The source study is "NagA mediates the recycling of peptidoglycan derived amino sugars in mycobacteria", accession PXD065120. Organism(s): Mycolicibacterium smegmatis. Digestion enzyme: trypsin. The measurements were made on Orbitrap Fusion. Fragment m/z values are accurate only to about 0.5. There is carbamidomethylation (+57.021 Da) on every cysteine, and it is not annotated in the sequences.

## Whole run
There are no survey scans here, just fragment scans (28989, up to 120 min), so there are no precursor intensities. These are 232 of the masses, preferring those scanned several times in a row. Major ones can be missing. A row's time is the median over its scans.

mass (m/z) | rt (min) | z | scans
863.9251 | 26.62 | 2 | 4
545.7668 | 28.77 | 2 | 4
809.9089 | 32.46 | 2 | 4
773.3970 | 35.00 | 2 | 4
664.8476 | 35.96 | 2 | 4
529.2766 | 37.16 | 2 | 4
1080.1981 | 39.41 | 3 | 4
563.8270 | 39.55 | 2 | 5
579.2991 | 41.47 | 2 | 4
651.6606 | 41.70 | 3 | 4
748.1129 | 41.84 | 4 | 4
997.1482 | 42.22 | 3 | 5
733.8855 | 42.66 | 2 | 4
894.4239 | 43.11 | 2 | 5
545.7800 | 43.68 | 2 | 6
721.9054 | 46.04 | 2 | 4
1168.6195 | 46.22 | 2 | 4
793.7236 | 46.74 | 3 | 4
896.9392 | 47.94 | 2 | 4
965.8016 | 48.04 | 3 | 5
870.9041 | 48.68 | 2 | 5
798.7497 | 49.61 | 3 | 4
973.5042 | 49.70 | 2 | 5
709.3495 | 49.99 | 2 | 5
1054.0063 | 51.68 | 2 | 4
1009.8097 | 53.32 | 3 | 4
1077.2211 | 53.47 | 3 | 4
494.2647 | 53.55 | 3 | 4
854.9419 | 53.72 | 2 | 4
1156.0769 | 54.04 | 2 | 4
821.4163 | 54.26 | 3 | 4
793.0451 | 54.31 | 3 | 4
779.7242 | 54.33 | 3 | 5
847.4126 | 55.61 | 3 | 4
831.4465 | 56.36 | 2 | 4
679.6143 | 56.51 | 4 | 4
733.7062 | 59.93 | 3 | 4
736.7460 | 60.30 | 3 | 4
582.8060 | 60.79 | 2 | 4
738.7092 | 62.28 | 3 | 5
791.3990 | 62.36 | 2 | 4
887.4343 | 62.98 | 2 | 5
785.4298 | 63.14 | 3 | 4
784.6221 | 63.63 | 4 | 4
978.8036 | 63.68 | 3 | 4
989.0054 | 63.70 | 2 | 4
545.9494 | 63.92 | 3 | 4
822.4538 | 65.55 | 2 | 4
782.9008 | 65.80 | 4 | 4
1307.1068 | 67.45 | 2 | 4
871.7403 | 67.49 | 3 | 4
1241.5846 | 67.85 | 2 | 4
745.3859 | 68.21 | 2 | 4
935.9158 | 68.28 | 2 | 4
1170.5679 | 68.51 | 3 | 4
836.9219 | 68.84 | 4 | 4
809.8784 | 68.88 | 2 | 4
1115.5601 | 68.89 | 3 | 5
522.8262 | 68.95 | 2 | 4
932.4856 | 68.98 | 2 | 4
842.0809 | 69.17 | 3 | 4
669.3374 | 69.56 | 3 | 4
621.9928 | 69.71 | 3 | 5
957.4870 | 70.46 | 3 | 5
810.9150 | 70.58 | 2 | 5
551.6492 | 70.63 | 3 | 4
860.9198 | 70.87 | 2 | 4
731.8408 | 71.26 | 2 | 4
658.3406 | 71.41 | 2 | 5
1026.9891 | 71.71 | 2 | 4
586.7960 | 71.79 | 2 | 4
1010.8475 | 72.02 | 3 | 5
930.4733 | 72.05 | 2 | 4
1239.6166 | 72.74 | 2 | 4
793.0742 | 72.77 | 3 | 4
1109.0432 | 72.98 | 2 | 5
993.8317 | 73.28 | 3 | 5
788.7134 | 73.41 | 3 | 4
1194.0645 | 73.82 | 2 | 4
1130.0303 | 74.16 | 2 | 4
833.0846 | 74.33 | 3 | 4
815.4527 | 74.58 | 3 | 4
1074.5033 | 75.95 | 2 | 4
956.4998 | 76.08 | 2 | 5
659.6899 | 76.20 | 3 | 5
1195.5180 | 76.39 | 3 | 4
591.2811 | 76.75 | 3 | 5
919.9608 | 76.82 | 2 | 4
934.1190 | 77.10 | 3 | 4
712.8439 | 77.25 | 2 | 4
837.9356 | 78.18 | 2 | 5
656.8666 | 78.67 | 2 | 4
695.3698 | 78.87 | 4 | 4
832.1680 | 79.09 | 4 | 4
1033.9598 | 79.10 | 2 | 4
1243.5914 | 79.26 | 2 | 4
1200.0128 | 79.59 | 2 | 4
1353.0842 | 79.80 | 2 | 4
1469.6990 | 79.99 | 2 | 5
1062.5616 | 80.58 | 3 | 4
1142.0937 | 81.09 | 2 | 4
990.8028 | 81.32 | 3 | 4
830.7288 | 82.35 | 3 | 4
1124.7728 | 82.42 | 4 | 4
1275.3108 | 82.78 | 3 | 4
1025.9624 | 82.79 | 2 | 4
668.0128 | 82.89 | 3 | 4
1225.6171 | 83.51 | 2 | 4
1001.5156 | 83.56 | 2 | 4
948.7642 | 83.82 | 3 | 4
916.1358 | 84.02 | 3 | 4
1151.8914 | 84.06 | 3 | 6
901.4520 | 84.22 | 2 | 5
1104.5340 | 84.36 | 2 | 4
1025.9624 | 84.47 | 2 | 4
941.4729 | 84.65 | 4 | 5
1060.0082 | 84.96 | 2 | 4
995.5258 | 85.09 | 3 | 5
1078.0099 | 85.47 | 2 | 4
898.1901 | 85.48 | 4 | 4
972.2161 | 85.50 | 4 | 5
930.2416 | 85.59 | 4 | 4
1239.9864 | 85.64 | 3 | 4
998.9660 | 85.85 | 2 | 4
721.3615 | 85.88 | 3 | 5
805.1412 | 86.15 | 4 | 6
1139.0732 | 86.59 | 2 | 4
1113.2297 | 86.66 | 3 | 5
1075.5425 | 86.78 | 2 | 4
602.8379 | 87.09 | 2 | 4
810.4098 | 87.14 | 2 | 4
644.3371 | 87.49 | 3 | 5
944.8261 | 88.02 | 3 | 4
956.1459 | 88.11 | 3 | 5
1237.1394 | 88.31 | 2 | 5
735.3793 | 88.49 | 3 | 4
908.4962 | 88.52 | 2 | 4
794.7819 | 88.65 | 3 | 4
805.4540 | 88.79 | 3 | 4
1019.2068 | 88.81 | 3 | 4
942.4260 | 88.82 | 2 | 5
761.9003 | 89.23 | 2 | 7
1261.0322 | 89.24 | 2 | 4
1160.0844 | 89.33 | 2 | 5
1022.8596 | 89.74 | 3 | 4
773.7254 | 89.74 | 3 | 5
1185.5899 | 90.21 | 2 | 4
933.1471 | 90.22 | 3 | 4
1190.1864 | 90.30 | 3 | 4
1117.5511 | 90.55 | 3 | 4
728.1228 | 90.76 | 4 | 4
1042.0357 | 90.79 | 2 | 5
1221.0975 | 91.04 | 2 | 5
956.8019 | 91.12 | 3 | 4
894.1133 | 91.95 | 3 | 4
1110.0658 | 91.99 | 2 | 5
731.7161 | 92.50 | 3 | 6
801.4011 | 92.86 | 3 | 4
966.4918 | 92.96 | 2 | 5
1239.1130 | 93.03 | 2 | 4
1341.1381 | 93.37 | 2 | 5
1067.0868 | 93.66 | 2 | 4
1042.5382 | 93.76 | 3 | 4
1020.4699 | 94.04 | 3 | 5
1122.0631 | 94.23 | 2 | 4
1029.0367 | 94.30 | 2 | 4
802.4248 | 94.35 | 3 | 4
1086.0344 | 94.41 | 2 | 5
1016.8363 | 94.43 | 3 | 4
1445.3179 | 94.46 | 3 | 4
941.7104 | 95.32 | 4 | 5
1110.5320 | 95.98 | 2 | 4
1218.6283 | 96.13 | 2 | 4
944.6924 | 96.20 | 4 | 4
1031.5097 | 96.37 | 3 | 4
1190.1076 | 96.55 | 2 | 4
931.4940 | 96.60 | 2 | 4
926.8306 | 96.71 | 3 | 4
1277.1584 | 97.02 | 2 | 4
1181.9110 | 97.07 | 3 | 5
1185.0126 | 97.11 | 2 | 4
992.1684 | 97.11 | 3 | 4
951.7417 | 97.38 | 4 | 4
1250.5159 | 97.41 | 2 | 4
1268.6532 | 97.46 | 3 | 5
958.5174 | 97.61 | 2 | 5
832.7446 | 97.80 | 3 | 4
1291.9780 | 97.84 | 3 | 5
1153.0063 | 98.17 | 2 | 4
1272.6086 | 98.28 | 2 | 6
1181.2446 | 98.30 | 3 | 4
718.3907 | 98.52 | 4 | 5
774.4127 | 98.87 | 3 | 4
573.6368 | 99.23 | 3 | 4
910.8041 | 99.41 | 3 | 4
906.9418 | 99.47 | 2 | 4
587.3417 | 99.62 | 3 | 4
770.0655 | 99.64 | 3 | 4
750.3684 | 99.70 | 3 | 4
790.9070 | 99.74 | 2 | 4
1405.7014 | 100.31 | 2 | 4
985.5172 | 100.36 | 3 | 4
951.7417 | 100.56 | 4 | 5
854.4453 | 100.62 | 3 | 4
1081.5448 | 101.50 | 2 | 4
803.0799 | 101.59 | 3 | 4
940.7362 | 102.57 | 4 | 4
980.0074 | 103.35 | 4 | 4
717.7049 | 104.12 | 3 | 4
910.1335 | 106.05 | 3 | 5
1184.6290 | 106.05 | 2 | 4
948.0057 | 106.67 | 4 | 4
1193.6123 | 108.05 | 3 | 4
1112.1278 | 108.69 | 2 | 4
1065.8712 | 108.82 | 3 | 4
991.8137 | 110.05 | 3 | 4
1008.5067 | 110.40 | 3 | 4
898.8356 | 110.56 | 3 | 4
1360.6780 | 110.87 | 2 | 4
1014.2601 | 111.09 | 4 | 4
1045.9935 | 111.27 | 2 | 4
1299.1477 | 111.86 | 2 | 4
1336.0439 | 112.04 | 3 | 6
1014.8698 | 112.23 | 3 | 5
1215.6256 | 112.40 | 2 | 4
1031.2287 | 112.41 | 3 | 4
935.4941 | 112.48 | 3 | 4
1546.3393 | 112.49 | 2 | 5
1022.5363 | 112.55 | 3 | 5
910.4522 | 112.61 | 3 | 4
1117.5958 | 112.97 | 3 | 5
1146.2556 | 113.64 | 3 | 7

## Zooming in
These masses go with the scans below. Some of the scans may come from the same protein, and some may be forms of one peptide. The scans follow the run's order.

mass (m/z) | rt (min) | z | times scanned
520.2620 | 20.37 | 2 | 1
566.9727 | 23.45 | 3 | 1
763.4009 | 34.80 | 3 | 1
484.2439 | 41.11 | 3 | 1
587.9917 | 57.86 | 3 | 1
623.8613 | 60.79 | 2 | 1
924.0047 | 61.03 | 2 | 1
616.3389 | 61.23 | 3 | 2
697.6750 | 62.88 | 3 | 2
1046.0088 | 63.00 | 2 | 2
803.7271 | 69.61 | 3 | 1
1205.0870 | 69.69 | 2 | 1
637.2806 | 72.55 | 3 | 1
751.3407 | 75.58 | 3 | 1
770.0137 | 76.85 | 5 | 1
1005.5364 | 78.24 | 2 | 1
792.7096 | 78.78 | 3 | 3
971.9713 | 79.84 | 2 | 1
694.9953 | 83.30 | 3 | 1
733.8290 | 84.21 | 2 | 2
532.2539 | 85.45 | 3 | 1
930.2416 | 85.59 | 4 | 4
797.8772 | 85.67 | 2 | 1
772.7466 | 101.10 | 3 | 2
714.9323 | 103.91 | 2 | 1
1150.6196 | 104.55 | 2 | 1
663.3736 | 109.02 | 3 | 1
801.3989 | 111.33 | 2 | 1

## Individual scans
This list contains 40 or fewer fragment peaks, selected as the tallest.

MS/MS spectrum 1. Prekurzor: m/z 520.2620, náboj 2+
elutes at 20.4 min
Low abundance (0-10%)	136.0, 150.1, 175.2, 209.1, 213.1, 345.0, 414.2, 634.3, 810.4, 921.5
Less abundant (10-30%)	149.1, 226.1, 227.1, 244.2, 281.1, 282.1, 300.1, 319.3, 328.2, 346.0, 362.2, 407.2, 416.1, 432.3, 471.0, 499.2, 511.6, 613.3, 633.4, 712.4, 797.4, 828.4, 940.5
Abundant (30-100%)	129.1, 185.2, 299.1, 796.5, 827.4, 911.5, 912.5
Explained peaks:
175.2 y1 +R
319.3 y3 +GS
432.3 y4 +L
633.4 y6 +NS
796.5 y7 +Y
911.5 y8 +D
244.2 b2 +KD
407.2 b3 +Y
414.2 y4-H2O
226.1 b2-H2O
511.6 p-H2O^2
136.0 imm(Y)
634.3 y6 iso1
797.4 y7 iso1
912.5 y8 iso1
Top hit: KDYNSLGSR (99%)
Protein: Aconitate hydratase A (acnA, A0QX20)

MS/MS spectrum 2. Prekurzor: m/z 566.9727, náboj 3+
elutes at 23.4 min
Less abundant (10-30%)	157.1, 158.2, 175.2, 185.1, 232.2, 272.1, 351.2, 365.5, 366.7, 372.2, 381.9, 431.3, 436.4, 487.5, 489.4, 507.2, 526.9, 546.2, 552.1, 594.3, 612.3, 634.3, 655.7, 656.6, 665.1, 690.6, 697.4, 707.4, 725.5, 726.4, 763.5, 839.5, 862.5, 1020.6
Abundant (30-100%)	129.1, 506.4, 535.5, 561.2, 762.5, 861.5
Explained peaks:
175.2 y1 +R
272.1 y2 +P
506.4 y4 +PH
634.3 y5 +K
762.5 y7 +GA
381.9 y7^2
861.5 y8 +V
612.3 b7
725.5 b8 +L
157.1 y1-H2O
158.2 y1-NH3
665.1 y13-H2O^2
594.3 b7-H2O
707.4 b8-H2O
431.3 y8^2 or b14^3
561.2 p-H2O^3
507.2 y4 iso1
763.5 y7 iso1
862.5 y8 iso1
Top hit: HTGGSDGLLVGAKPHPR (99%)
Protein: D-Aminoacylase (MSMEI_3699, I7FN75)

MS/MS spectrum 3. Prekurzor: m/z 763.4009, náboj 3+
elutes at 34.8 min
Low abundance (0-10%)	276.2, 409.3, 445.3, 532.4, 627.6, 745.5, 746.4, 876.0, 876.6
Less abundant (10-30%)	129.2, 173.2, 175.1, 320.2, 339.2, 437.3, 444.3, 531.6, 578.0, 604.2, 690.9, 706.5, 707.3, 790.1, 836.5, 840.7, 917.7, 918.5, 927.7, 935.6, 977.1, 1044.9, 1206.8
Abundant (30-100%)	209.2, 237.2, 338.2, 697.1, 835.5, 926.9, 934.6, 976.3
Explained peaks:
175.1 y1 +R
444.3 y4 +AVV
706.5 y6 +FD
835.5 y7 +E
934.6 y8 +V
1206.8 y11 +GSK
604.2 y11^2
790.1 y14^2 +KED
840.7 y15^2 +T
876.0 y16^2 +A
926.9 y17^2 +T
976.3 y18^2 +V
1044.9 y19^2 +H
697.1 y19^3
338.2 b3 +TVH
437.3 b4 +V
917.7 y17-H2O^2
320.2 b3-H2O
173.2 a2
409.3 a4
445.3 y4 iso1
707.3 y6 iso1
836.5 y7 iso1
935.6 y8 iso1
Top hit: TVHVTATKEDGSKVEFDAVVR (99%)
Protein: Aconitate hydratase A (acnA, A0QX20)

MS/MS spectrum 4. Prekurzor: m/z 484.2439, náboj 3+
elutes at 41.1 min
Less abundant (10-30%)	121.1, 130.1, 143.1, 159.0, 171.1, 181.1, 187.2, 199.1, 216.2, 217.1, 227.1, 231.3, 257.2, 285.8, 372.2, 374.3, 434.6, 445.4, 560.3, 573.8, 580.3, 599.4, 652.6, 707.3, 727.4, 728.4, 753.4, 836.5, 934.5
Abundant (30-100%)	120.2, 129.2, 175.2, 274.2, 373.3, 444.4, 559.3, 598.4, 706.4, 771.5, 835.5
Against scan 3, this peptide measures about 837.47 Da lighter. Recurring here: scan 3's y1, y4, y6, y7 and y8.
Explained peaks:
175.2 y1 +R
274.2 y2 +V
373.3 y3 +V
187.2 y3^2
444.4 y4 +A
559.3 y5 +D
706.4 y6 +F
835.5 y7 +E
934.5 y8 +V
257.2 y2-NH3
227.1 b2-H2O
727.4 b7-H2O
580.3 b11-H2O^2
217.1 a2
120.2 imm(F)
445.4 y4 iso1
560.3 y5 iso1
707.3 y6 iso1
728.4 b7-H2O iso1
836.5 y7 iso1
Top hit: EDGSKVEFDAVVR (99%)
Protein: Aconitate hydratase A (acnA, A0QX20)

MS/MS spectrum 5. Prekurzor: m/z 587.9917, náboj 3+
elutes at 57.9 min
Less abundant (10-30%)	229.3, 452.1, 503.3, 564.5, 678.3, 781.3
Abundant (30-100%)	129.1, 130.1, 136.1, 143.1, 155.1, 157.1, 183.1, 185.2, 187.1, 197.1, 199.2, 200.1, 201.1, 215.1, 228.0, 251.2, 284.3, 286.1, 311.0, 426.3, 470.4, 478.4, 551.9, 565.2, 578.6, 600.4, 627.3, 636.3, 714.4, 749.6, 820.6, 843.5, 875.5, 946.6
Explained peaks:
503.3 y5
600.4 y6 +P
714.4 y7 +N
843.5 y8 +E
251.2 b2 +LH
183.1 b4^2 +GG
452.1 b5 +S
678.3 b7 +IL
749.6 b8 +A
820.6 b9 +A
Top hit: LHGGSILAAVENPATGVR (99%)
Protein: Putative ESX-1 scaffolding and assembly protein SaeC (saeC, A0QNH6)

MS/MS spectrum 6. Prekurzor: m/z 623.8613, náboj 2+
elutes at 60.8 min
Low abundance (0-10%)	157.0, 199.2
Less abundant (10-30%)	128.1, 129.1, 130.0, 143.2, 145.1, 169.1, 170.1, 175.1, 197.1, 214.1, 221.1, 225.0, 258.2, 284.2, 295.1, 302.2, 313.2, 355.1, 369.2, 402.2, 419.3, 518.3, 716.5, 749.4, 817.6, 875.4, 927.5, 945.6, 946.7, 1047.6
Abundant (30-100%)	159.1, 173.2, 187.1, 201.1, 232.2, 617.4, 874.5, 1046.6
Explained peaks:
175.1 y1 +R
419.3 y3 +PF
518.3 y4 +V
617.4 y5 +V
716.5 y6 +V
817.6 y7 +T
874.5 y8 +G
945.6 y9 +A
1046.6 y10 +T
201.1 b2 +TV
302.2 b3 +T
284.2 b3-H2O
173.2 a2
402.2 a5 or y3-NH3
875.4 y8 iso1
946.7 y9 iso1
1047.6 y10 iso1
Top hit: TVTAGTVVVPFR (99%)
Protein: 3-isopropylmalate dehydratase small subunit (leuD, A0QUZ0)

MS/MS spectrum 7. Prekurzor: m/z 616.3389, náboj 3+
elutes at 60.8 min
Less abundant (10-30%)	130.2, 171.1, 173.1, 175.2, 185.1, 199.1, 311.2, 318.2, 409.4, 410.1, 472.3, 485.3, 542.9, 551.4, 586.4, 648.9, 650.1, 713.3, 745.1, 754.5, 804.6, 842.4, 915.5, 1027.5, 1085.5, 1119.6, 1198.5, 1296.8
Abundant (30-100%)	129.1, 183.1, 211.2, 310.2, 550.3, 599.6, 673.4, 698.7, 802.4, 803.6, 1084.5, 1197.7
Explained peaks:
550.3 y6
713.3 y7 +Y
842.4 y8 +E
1027.5 y10 +GK
1084.5 y11 +G
542.9 y11^2
1197.7 y12 +L
599.6 y12^2
1296.8 y13 +V
648.9 y13^2
698.7 y14^2 +V
129.1 b2 +AG
175.2 y1 or y3^2
1085.5 y11 iso1
1198.5 y12 iso1
Top hit: AGIPLVVLGGKEYGSGSSR (99%)
Protein: Aconitate hydratase A (acnA, A0QX20)

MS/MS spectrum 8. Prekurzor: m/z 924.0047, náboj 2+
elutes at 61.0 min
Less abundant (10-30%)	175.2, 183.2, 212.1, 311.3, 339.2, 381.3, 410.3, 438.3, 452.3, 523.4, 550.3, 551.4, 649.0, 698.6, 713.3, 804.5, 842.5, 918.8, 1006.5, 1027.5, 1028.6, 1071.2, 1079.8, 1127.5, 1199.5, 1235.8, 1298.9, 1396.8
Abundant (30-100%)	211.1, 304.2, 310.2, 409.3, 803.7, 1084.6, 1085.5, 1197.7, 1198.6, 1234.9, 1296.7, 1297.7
The same neutral mass as scan 7, at another charge and at about the same time. The peaks in common include scan 7's y7, y8, y10, y11, y12, y13, y13^2 and y14^2.
Explained peaks:
175.2 y1 +R
550.3 y6
713.3 y7 +Y
842.5 y8 +E
1027.5 y10 +GK
1084.6 y11 +G
1197.7 y12 +L
1296.7 y13 +V
649.0 y13^2
698.6 y14^2 +V
803.7 y16^2 +PL
339.2 b4
452.3 b5 +L
551.4 b6 +V
523.4 a6
1028.6 y10 iso1
1085.5 y11 iso1
1297.7 y13 iso1
Top hit: AGIPLVVLGGKEYGSGSSR (99%)
Protein: Aconitate hydratase A (acnA, A0QX20)

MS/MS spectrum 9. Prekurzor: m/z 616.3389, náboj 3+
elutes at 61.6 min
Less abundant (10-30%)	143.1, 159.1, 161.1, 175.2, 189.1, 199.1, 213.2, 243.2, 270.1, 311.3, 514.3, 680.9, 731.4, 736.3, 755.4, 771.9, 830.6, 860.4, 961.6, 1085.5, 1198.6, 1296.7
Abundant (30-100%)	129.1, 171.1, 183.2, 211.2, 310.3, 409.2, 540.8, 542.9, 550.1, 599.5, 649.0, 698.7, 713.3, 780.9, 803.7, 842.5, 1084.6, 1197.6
Same precursor as scan 7. Recurring here: that scan's y8, y11, y11^2, y12, y12^2, y13, y13^2 and y14^2.
Explained peaks:
175.2 y1 +R
550.1 y6
713.3 y7 +Y
842.5 y8 +E
514.3 y10^2 +GK
1084.6 y11 +G
542.9 y11^2
1197.6 y12 +L
599.5 y12^2
1296.7 y13 +V
649.0 y13^2
698.7 y14^2 +V
803.7 y16^2 +PL
860.4 y17^2 +I
129.1 b2 +AG
1085.5 y11 iso1
1198.6 y12 iso1
Top hit: AGIPLVVLGGKEYGSGSSR (99%)
Protein: Aconitate hydratase A (acnA, A0QX20)

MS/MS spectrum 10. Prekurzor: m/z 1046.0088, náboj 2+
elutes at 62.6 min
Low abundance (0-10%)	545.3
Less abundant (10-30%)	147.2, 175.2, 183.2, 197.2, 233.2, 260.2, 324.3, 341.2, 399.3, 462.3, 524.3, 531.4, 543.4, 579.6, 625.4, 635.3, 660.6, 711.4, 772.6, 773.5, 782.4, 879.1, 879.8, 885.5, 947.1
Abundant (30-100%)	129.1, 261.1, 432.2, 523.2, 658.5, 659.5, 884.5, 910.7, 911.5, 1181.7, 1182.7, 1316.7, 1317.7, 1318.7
Explained peaks:
147.2 y1 +K
260.2 y2 +I
462.3 y4 +SD
658.5 y6 +PV
884.5 y8 +PE
1181.7 y11 +PAE
129.1 y1-H2O
183.2 b2-NH3
885.5 y8 iso1
Top hit: KAPYFDGMPAEPEPVSDIK (90%)
Protein: Aconitate hydratase A (acnA, A0QX20)

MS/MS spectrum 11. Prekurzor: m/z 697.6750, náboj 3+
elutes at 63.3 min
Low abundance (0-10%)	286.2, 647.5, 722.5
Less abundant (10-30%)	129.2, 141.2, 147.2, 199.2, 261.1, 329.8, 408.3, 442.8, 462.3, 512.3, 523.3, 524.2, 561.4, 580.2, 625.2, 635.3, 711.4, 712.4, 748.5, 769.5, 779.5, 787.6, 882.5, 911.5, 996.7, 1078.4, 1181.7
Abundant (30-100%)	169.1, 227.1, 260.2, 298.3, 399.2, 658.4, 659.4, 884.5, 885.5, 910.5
Same neutral mass as scan 10, at another charge. Recurring here: scan 10's y1, y2, y4, y6, y8 and y11.
Explained peaks:
147.2 y1 +K
260.2 y2 +I
462.3 y4 +SD
561.4 y5 +V
658.4 y6 +P
329.8 y6^2
787.6 y7 +E
884.5 y8 +P
442.8 y8^2
1181.7 y11 +PAE
722.5 b6
779.5 b7 +G
910.5 b8 +M
1078.4 b10 +PA
129.2 y1-H2O
769.5 y7-H2O
659.4 y6 iso1
885.5 y8 iso1
911.5 b8 iso1
Top hit: KAPYFDGMPAEPEPVSDIK (99%)
Protein: Aconitate hydratase A (acnA, A0QX20)

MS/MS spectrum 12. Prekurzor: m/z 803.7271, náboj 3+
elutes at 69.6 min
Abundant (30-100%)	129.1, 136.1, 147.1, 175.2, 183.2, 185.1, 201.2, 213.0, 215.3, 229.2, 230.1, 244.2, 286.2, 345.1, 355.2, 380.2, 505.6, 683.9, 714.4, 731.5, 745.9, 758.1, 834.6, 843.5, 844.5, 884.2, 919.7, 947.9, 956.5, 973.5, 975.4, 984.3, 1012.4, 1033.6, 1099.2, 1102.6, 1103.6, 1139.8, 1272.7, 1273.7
Explained peaks:
147.1 y1 +K
244.2 y2 +P
345.1 y3 +T
731.5 y7
844.5 y8 +L
973.5 y9 +E
1102.6 y10 +E
1272.7 y12 +GI
758.1 y14^2 +IE
947.9 y17^2 +TYD
1012.4 y18^2 +E
229.2 b2 +LD
286.2 b3 +G
201.2 a2
136.1 imm(Y)
1103.6 y10 iso1
1273.7 y12 iso1
Top hit: LDGTETYDIEGIEELNSGKTPK (99%)
Protein: Aconitate hydratase A (acnA, A0QX20)

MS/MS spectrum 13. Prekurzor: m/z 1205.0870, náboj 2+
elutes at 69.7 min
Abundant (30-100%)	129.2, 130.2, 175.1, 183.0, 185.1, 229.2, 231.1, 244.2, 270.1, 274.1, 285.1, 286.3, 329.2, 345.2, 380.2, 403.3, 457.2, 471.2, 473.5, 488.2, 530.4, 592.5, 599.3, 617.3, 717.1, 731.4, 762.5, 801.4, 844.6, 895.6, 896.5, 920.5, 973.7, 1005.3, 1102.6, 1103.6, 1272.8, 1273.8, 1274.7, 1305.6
The same neutral mass as scan 12, in a different charge state and at about the same time. The peaks in common include scan 12's b3, y2, y3, y7, y8, y9, y10 and y12.
Explained peaks:
244.2 y2 +PK
345.2 y3 +T
473.5 y4 +K
530.4 y5 +G
731.4 y7 +NS
844.6 y8 +L
973.7 y9 +E
1102.6 y10 +E
1272.8 y12 +GI
229.2 b2 +LD
286.3 b3 +G
895.6 b8
129.2 y1-H2O
617.3 b6 or y6
1273.8 y12 iso1
Top hit: LDGTETYDIEGIEELNSGKTPK (99%)
Protein: Aconitate hydratase A (acnA, A0QX20)

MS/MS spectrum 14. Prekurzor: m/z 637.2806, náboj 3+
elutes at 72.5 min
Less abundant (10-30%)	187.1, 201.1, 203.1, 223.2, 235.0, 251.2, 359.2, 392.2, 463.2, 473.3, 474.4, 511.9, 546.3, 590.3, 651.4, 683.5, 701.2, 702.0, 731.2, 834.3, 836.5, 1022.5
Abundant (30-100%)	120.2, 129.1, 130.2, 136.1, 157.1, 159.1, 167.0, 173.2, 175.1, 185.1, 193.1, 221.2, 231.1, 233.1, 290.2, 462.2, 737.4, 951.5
Explained peaks:
175.1 y1 +R
290.2 y2 +D
203.1 y3^2 +D
462.2 y4 +G
590.3 y5 +K
737.4 y6 +F
836.5 y7 +V
951.5 y8 +D
1022.5 y9 +A
511.9 y9^2
701.2 y12^2 +ESY
157.1 y1-H2O
233.1 a2
120.2 imm(F)
136.1 imm(Y)
Top hit: EMFTESYADVFKGDDR (99%)
Protein: Aconitate hydratase A (acnA, A0QX20)

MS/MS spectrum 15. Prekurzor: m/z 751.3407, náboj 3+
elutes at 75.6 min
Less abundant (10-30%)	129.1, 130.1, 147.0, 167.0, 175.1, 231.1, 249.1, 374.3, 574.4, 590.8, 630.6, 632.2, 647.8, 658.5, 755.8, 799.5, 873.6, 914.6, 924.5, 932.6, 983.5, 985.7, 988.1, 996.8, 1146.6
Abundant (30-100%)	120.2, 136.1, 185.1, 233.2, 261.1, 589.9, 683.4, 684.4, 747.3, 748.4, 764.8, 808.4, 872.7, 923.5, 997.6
Compared with scan 14, the neutral mass is about 342.18 Da heavier. Recurring here: that scan's y1. Shifted by that mass, divided by the ion's charge: scan 14's y2 to 632.2 (y4 here), y3^2 to 374.3 (y5^2 here), y5 to 932.6 (y7 here), y12^2 to 872.7 (y14^2 here).
Explained peaks:
175.1 y1 +R
632.2 y4 +DRW
747.3 y5 +D
374.3 y5^2
932.6 y7 +KG
589.9 y9^2 +VF
647.8 y10^2 +D
764.8 y12^2 +YA
808.4 y13^2 +S
872.7 y14^2 +E
996.8 y16^2 +FT
261.1 b2 +EM
233.2 a2
755.8 y12-NH3^2 or y12-H2O^2
120.2 imm(F)
136.1 imm(Y)
748.4 y5 iso1
Top hit: EMFTESYADVFKGDDRWR (99%)
Protein: Aconitate hydratase A (acnA, A0QX20)

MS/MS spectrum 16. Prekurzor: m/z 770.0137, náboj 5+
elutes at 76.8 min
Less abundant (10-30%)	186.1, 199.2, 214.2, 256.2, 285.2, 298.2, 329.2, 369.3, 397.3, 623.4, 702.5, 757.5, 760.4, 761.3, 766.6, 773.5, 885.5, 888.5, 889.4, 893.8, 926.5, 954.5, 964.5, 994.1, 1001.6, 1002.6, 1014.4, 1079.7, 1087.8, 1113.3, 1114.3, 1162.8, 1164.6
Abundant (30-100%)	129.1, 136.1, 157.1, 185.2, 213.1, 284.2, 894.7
Explained peaks:
702.5 y6
773.5 y7 +A
888.5 y8 +D
1001.6 y9 +L
1164.6 y10 +Y
1014.4 y19^2
1162.8 y23^2
926.5 y27^3
213.1 b2 +VL
284.2 b3 +A
397.3 b4 +L
199.2 b4^2
129.1 y1-H2O
185.2 a2
256.2 a3
369.3 a4
136.1 imm(Y)
889.4 y8 iso1
1002.6 y9 iso1
Top hit: VLALLGDSVTTDHISPAGAIKPGTPAAQYLDANGVERK (90%)
Protein: Aconitate hydratase A (acnA, A0QX20)

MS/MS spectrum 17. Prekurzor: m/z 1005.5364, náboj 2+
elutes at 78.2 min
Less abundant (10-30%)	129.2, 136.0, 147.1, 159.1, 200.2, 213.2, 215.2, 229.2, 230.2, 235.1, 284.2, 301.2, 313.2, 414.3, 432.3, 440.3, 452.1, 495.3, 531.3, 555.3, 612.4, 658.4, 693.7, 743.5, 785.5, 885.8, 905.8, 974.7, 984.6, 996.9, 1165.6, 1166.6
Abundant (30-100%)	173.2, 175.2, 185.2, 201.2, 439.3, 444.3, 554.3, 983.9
Explained peaks:
175.2 y1 +R
439.3 y3 +YT
554.3 y4 +D
905.8 y16^2
201.2 b2 +TV
531.3 b6
1165.6 y9-NH3
284.2 b3-H2O
612.4 b7-H2O
173.2 a2
996.9 p-H2O^2
136.0 imm(Y)
440.3 y3 iso1
555.3 y4 iso1
1166.6 y9-NH3 iso1
Top hit: TVTAGTVVVPFRIDDYTR (90%)
Protein: 3-isopropylmalate dehydratase small subunit (leuD, A0QUZ0)

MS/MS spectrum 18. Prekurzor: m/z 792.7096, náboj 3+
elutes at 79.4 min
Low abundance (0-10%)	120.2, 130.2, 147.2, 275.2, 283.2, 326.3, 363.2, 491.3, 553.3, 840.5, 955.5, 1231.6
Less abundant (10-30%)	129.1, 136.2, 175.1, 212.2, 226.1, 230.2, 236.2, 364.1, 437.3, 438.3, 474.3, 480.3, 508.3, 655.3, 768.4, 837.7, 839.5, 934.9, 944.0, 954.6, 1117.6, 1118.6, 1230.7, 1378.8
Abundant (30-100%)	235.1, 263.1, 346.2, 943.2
Explained peaks:
147.2 y1 +K
275.2 y2 +K
438.3 y3 +Y
768.4 y6 +SEN
839.5 y7 +A
954.6 y8 +D
1117.6 y9 +Y
1230.7 y10 +I
837.7 y14^2
943.2 y17^2 +PGG
263.1 b2 +DF
364.1 b3 +T
346.2 b3-H2O
474.3 b4-H2O
491.3 b10-H2O^2
235.1 a2
120.2 imm(F)
136.2 imm(Y)
840.5 y7 iso1
955.5 y8 iso1
1118.6 y9 iso1
1231.6 y10 iso1
Top hit: DFTQPGGPQAFIYDASENYKK (99%)
Protein: Aconitate hydratase A (acnA, A0QX20)

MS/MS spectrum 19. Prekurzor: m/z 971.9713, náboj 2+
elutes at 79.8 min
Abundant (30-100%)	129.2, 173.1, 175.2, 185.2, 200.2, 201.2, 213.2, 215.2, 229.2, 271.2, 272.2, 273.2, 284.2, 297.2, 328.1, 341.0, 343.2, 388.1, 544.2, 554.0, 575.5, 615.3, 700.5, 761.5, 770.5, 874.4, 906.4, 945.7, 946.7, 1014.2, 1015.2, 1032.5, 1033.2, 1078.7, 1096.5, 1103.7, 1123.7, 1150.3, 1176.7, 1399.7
Explained peaks:
175.2 y1 +R
761.5 y7
874.4 y8 +L
945.7 y9 +A
1032.5 y10 +S
1103.7 y11 +A
1399.7 y14 +PAQ
700.5 y14^2
229.2 b2 +LD
328.1 b3 +V
544.2 b5 +TD
201.2 a2
Top hit: LDVTDPAQASALADDVADR (99%)
Protein: Short-chain dehydrogenase/reductase SDR (MSMEI_3033, I7G1A4)

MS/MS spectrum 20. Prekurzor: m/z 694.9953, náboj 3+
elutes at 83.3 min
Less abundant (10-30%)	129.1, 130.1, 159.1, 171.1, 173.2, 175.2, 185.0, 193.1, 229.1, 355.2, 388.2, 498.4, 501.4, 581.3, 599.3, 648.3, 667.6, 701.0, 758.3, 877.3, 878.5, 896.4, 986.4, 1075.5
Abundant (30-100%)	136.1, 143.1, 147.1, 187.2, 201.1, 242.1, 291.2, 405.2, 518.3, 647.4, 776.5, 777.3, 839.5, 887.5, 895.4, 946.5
Relative to scan 13, the neutral mass is about 326.20 Da lighter. Shared peaks include that scan's b2 and b8. Moved by the same mass: that scan's y4 to 147.1 (y1 here), y7 to 405.2 (y4 here), y8 to 518.3 (y5 here), y9 to 647.4 (y6 here), y10 to 776.5 (y7 here).
Explained peaks:
147.1 y1 +K
291.2 y3 +SG
405.2 y4 +N
518.3 y5 +L
647.4 y6 +E
776.5 y7 +E
946.5 y9 +GI
1075.5 y10 +E
229.1 b2 +LD
895.4 b8
129.1 y1-H2O
187.2 y2-NH3
388.2 y4-NH3
501.4 y5-NH3
599.3 b6-H2O
877.3 b8-H2O
201.1 a2
136.1 imm(Y)
648.3 y6 iso1
777.3 y7 iso1
896.4 b8 iso1
Top hit: LDGTETYDIEGIEELNSGK (99%)
Protein: Aconitate hydratase A (acnA, A0QX20)

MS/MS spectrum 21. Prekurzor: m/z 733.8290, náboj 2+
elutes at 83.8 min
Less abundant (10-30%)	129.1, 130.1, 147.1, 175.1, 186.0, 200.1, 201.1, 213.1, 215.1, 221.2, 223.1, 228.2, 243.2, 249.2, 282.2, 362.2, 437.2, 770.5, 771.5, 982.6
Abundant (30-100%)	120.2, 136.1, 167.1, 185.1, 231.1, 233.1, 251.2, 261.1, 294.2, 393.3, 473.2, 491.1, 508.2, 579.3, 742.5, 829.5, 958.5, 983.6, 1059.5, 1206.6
Against scan 14, the neutral mass is about 443.18 Da lighter. Moved by the same mass: scan 14's y5 to 147.1 (y1 here), y6 to 294.2 (y2 here), y7 to 393.3 (y3 here), y8 to 508.2 (y4 here), y9 to 579.3 (y5 here).
Explained peaks:
147.1 y1 +K
294.2 y2 +F
393.3 y3 +V
508.2 y4 +D
579.3 y5 +A
742.5 y6 +Y
829.5 y7 +S
958.5 y8 +E
1059.5 y9 +T
1206.6 y10 +F
261.1 b2 +EM
129.1 y1-H2O
243.2 b2-H2O
233.1 a2
120.2 imm(F)
136.1 imm(Y)
Top hit: EMFTESYADVFK (99%)
Protein: Aconitate hydratase A (acnA, A0QX20)

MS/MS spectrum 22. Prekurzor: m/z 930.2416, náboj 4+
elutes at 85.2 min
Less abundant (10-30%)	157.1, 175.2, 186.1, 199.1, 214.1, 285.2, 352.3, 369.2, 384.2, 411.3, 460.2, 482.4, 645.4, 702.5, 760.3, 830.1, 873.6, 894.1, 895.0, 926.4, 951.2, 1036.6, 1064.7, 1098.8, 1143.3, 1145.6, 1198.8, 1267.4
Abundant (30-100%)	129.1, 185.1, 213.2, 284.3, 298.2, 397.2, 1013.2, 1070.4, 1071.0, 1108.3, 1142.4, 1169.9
Compared with scan 16, this peptide measures about 128.09 Da lighter. Recurring here: scan 16's b2, b3 and b4. Shifted by that mass: scan 16's y7 to 645.4 (y6 here), y8 to 760.3 (y7 here), y9 to 873.6 (y8 here), y10 to 1036.6 (y9 here).
Explained peaks:
175.2 y1 +R
460.2 y4 +GVE
645.4 y6 +AN
760.3 y7 +D
873.6 y8 +L
1036.6 y9 +Y
702.5 y13^2
830.1 y16^2 +PGT
894.1 y17^2 +K
1142.4 y23^2
1198.8 y24^2 +I
1267.4 y25^2 +H
1013.2 y30^3
213.2 b2 +VL
284.3 b3 +A
397.2 b4 +L
157.1 y1-H2O
185.1 a2
482.4 a5
1070.4 y32^3 or b22-H2O^2
1098.8 y22^2 or b23-H2O^2
Top hit: VLALLGDSVTTDHISPAGAIKPGTPAAQYLDANGVER (99%)
Protein: Aconitate hydratase A (acnA, A0QX20)

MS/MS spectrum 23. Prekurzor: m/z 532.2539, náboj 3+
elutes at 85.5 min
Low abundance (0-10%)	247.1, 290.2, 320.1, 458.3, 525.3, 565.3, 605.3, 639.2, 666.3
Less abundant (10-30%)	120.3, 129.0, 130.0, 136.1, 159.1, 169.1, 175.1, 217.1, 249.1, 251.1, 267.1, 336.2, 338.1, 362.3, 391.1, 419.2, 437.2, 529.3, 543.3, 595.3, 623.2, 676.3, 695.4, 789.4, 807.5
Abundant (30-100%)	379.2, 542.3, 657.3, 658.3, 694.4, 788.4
Explained peaks:
175.1 y1 +R
379.2 y3 +GF
542.3 y4 +Y
657.3 y5 +D
788.4 y6 +M
267.1 b2 +EH
338.1 b3 +A
437.2 b4 +V
623.2 b5 +W
694.4 b6 +A
807.5 b7 +L
525.3 y4-NH3
249.1 b2-H2O
419.2 b4-H2O
605.3 b5-H2O
676.3 b6-H2O
595.3 a5
136.1 imm(Y)
159.1 imm(W)
543.3 y4 iso1
658.3 y5 iso1
695.4 b6 iso1
789.4 y6 iso1
Top hit: EHAVWALMDYGFR (99%)
Protein: 3-isopropylmalate dehydratase small subunit (leuD, A0QUZ0)

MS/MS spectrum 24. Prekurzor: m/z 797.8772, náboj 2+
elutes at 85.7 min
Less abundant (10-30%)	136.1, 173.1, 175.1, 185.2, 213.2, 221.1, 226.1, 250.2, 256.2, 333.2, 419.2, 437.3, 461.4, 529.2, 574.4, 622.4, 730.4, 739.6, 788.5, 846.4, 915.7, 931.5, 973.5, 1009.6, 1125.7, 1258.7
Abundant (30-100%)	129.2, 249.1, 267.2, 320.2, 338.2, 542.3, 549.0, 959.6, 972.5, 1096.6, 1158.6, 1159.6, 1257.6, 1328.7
The same neutral mass as scan 23, at another charge and at about the same time. The peaks in common include scan 23's b2, b3, b4, y1, y4 and y6.
Explained peaks:
175.1 y1 +R
542.3 y4 +YGF
788.5 y6 +MD
972.5 y8 +AL
1158.6 y9 +W
1257.6 y10 +V
1328.7 y11 +A
267.2 b2 +EH
338.2 b3 +A
437.3 b4 +V
249.1 b2-H2O
320.2 b3-H2O
419.2 b4-H2O
136.1 imm(Y)
973.5 y8 iso1
1159.6 y9 iso1
1258.7 y10 iso1
Top hit: EHAVWALMDYGFR (99%)
Protein: 3-isopropylmalate dehydratase small subunit (leuD, A0QUZ0)

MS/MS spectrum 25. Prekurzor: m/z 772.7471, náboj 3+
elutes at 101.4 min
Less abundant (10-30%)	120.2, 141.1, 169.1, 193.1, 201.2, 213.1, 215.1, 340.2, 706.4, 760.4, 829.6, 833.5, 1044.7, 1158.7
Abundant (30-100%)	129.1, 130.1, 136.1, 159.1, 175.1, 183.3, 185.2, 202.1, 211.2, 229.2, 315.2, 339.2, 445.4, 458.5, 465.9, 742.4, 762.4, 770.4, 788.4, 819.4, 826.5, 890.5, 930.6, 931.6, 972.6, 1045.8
Explained peaks:
762.4 y8
833.5 y9 +A
930.6 y10 +P
465.9 y10^2
202.1 b2 +SN
315.2 b3 +L
788.4 b8
742.4 b14^2
129.1 y1-H2O
770.4 b8-H2O
760.4 a8
120.2 imm(F)
931.6 y10 iso1
Top hit: SNLIGM[+15.9949]GVIPLQFPAGESAASLK (90%)
Protein: Aconitate hydratase A (acnA, A0QX20)

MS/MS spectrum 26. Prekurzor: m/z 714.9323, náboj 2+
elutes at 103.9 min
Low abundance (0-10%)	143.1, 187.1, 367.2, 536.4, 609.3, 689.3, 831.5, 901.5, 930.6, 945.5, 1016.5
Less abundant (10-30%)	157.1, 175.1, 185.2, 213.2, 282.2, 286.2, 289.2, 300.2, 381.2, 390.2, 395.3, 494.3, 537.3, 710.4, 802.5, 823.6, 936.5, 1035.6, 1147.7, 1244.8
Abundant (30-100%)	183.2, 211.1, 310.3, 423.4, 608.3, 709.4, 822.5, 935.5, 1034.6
Explained peaks:
175.1 y1 +R
390.2 y3 +SQ
537.3 y4 +F
608.3 y5 +A
709.4 y6 +T
822.5 y7 +L
935.5 y8 +I
1034.6 y9 +V
1147.7 y10 +I
1244.8 y11 +P
185.2 b2 +IA
282.2 b3 +P
395.3 b4 +I
494.3 b5 +V
286.2 y2-NH3
1016.5 y9-H2O
367.2 a4
157.1 y1-H2O or a2
609.3 y5 iso1
710.4 y6 iso1
823.6 y7 iso1
936.5 y8 iso1
1035.6 y9 iso1
Top hit: IAPIVILTAFSQR (99%)
Protein: Transcriptional regulatory protein PdtaR (MSMEG_3246, A0QXB9)

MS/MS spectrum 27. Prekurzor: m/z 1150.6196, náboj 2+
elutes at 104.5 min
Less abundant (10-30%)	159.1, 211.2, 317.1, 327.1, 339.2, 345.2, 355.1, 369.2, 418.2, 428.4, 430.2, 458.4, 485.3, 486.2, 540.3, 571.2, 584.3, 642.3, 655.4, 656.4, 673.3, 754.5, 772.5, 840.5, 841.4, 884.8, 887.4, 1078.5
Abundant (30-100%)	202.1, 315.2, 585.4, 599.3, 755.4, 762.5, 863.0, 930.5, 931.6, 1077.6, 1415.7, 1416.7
Against scan 25, this peptide measures about 15.99 Da lighter. Recurring here: scan 25's b2, b3, y8 and y10. Moved by the same mass: scan 25's b8 to 772.5.
Explained peaks:
418.2 y4
762.5 y8
930.5 y10 +PA
1077.6 y11 +F
1415.7 y14 +PLQ
202.1 b2 +SN
315.2 b3 +L
428.4 b4 +I
485.3 b5 +G
673.3 b7 +MG
772.5 b8 +V
599.3 b6-NH3
655.4 b7-H2O
656.4 b7-NH3
754.5 b8-H2O
755.4 b8-NH3
1078.5 y11 iso1
1416.7 y14 iso1
Top hit: SNLIGMGVIPLQFPAGESAASLK (99%)
Protein: Aconitate hydratase A (acnA, A0QX20)

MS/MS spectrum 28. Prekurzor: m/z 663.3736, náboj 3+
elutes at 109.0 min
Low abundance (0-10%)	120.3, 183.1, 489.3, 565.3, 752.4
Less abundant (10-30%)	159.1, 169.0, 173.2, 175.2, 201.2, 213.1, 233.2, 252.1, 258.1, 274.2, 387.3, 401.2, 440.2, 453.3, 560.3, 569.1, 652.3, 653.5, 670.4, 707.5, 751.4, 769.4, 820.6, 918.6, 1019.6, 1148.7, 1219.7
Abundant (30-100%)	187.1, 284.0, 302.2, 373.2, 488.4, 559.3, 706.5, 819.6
Explained peaks:
175.2 y1 +R
274.2 y2 +V
387.3 y3 +L
488.4 y4 +T
559.3 y5 +A
706.5 y6 +F
819.6 y7 +L
918.6 y8 +V
1019.6 y9 +T
1148.7 y10 +E
1219.7 y11 +A
187.1 b2 +VS
302.2 b3 +D
401.2 b4 +V
201.2 b4^2
670.4 b7 +PAT
769.4 b8 +V
652.3 b7-H2O
159.1 a2
751.4 b8-H2O or b15^2
489.3 y4 iso1
560.3 y5 iso1
707.5 y6 iso1
820.6 y7 iso1
Top hit: VSDVPATVAETVLFATLVR (99%)
Protein: Putative glutamate--cysteine ligase 2-3 (MSMEG_5590, A0R3T8)

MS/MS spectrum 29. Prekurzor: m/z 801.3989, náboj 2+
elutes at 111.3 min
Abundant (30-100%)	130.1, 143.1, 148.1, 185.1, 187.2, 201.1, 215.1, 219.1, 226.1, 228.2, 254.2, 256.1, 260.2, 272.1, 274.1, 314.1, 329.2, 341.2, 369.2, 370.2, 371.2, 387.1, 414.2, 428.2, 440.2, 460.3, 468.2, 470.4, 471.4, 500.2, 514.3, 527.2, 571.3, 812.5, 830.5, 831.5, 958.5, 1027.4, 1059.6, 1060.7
Explained peaks:
148.1 y1 +E
219.1 y2 +A
201.1 b2 +EA
272.1 b3 +A
387.1 b4 +D
1027.4 b10
254.2 b3-H2O
369.2 b4-H2O
468.2 b5-H2O
Top hit: EAADVIDELAAATIAE (90%)
Protein: Putative glutamate--cysteine ligase 2-3 (MSMEG_5590, A0R3T8)

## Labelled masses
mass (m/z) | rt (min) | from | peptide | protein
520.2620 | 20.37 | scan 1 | KDYNSLGSR | acnA
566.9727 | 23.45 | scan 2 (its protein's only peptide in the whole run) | HTGGSDGLLVGAKPHPR | D-Aminoacylase (I7FN75) (rests on one peptide)
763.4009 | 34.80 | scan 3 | TVHVTATKEDGSKVEFDAVVR | acnA
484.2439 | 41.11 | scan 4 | EDGSKVEFDAVVR | acnA
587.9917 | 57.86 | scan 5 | LHGGSILAAVENPATGVR | saeC
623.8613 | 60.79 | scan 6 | TVTAGTVVVPFR | leuD
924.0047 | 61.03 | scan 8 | AGIPLVVLGGKEYGSGSSR | acnA
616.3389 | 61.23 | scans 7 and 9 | AGIPLVVLGGKEYGSGSSR | acnA
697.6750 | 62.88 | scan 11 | KAPYFDGMPAEPEPVSDIK | acnA
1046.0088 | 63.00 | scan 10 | KAPYFDGMPAEPEPVSDIK | acnA
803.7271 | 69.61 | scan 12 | LDGTETYDIEGIEELNSGKTPK | acnA
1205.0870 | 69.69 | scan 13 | LDGTETYDIEGIEELNSGKTPK | acnA
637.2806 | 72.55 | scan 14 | EMFTESYADVFKGDDR | acnA
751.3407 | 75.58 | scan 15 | EMFTESYADVFKGDDRWR | acnA
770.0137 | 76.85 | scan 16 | VLALLGDSVTTDHISPAGAIKPGTPAAQYLDANGVERK | acnA
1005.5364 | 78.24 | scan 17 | TVTAGTVVVPFRIDDYTR | leuD
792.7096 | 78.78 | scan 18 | DFTQPGGPQAFIYDASENYKK | acnA
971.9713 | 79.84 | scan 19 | LDVTDPAQASALADDVADR | Short-chain dehydrogenase/reductase SDR (I7G1A4)
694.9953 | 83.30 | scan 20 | LDGTETYDIEGIEELNSGK | acnA
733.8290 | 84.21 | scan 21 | EMFTESYADVFK | acnA
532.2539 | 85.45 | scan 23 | EHAVWALMDYGFR | leuD
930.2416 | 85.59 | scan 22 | VLALLGDSVTTDHISPAGAIKPGTPAAQYLDANGVER | acnA
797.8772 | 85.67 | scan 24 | EHAVWALMDYGFR | leuD
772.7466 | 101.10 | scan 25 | SNLIGM[+15.9949]GVIPLQFPAGESAASLK | acnA
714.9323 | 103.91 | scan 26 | IAPIVILTAFSQR | Transcriptional regulatory protein PdtaR (A0QXB9)
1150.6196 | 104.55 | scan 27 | SNLIGMGVIPLQFPAGESAASLK | acnA
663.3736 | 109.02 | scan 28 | VSDVPATVAETVLFATLVR | MSMEG_5590
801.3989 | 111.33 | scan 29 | EAADVIDELAAATIAE | MSMEG_5590

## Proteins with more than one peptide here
- Scans 1, 3, 4, 7, 8, 9, 10, 11, 12, 13, 14, 15, 16, 18, 20, 21, 22, 25 and 27: 14 peptides of Aconitate hydratase A (acnA, A0QX20). These scans cover residues 648-665, 686-704, 708-753, 785-824 and 850-915 of its 943 residues.
- Scans 6, 17, 23 and 24: 3 peptides of 3-isopropylmalate dehydratase small subunit (leuD, A0QUZ0). These scans cover residues 78-90 and 143-160 of its 197 residues.
- Scans 28 and 29: 2 peptides of Putative glutamate--cysteine ligase 2-3 (MSMEG_5590, A0R3T8). These scans cover residues 230-248 and 350-365 of its 365 residues.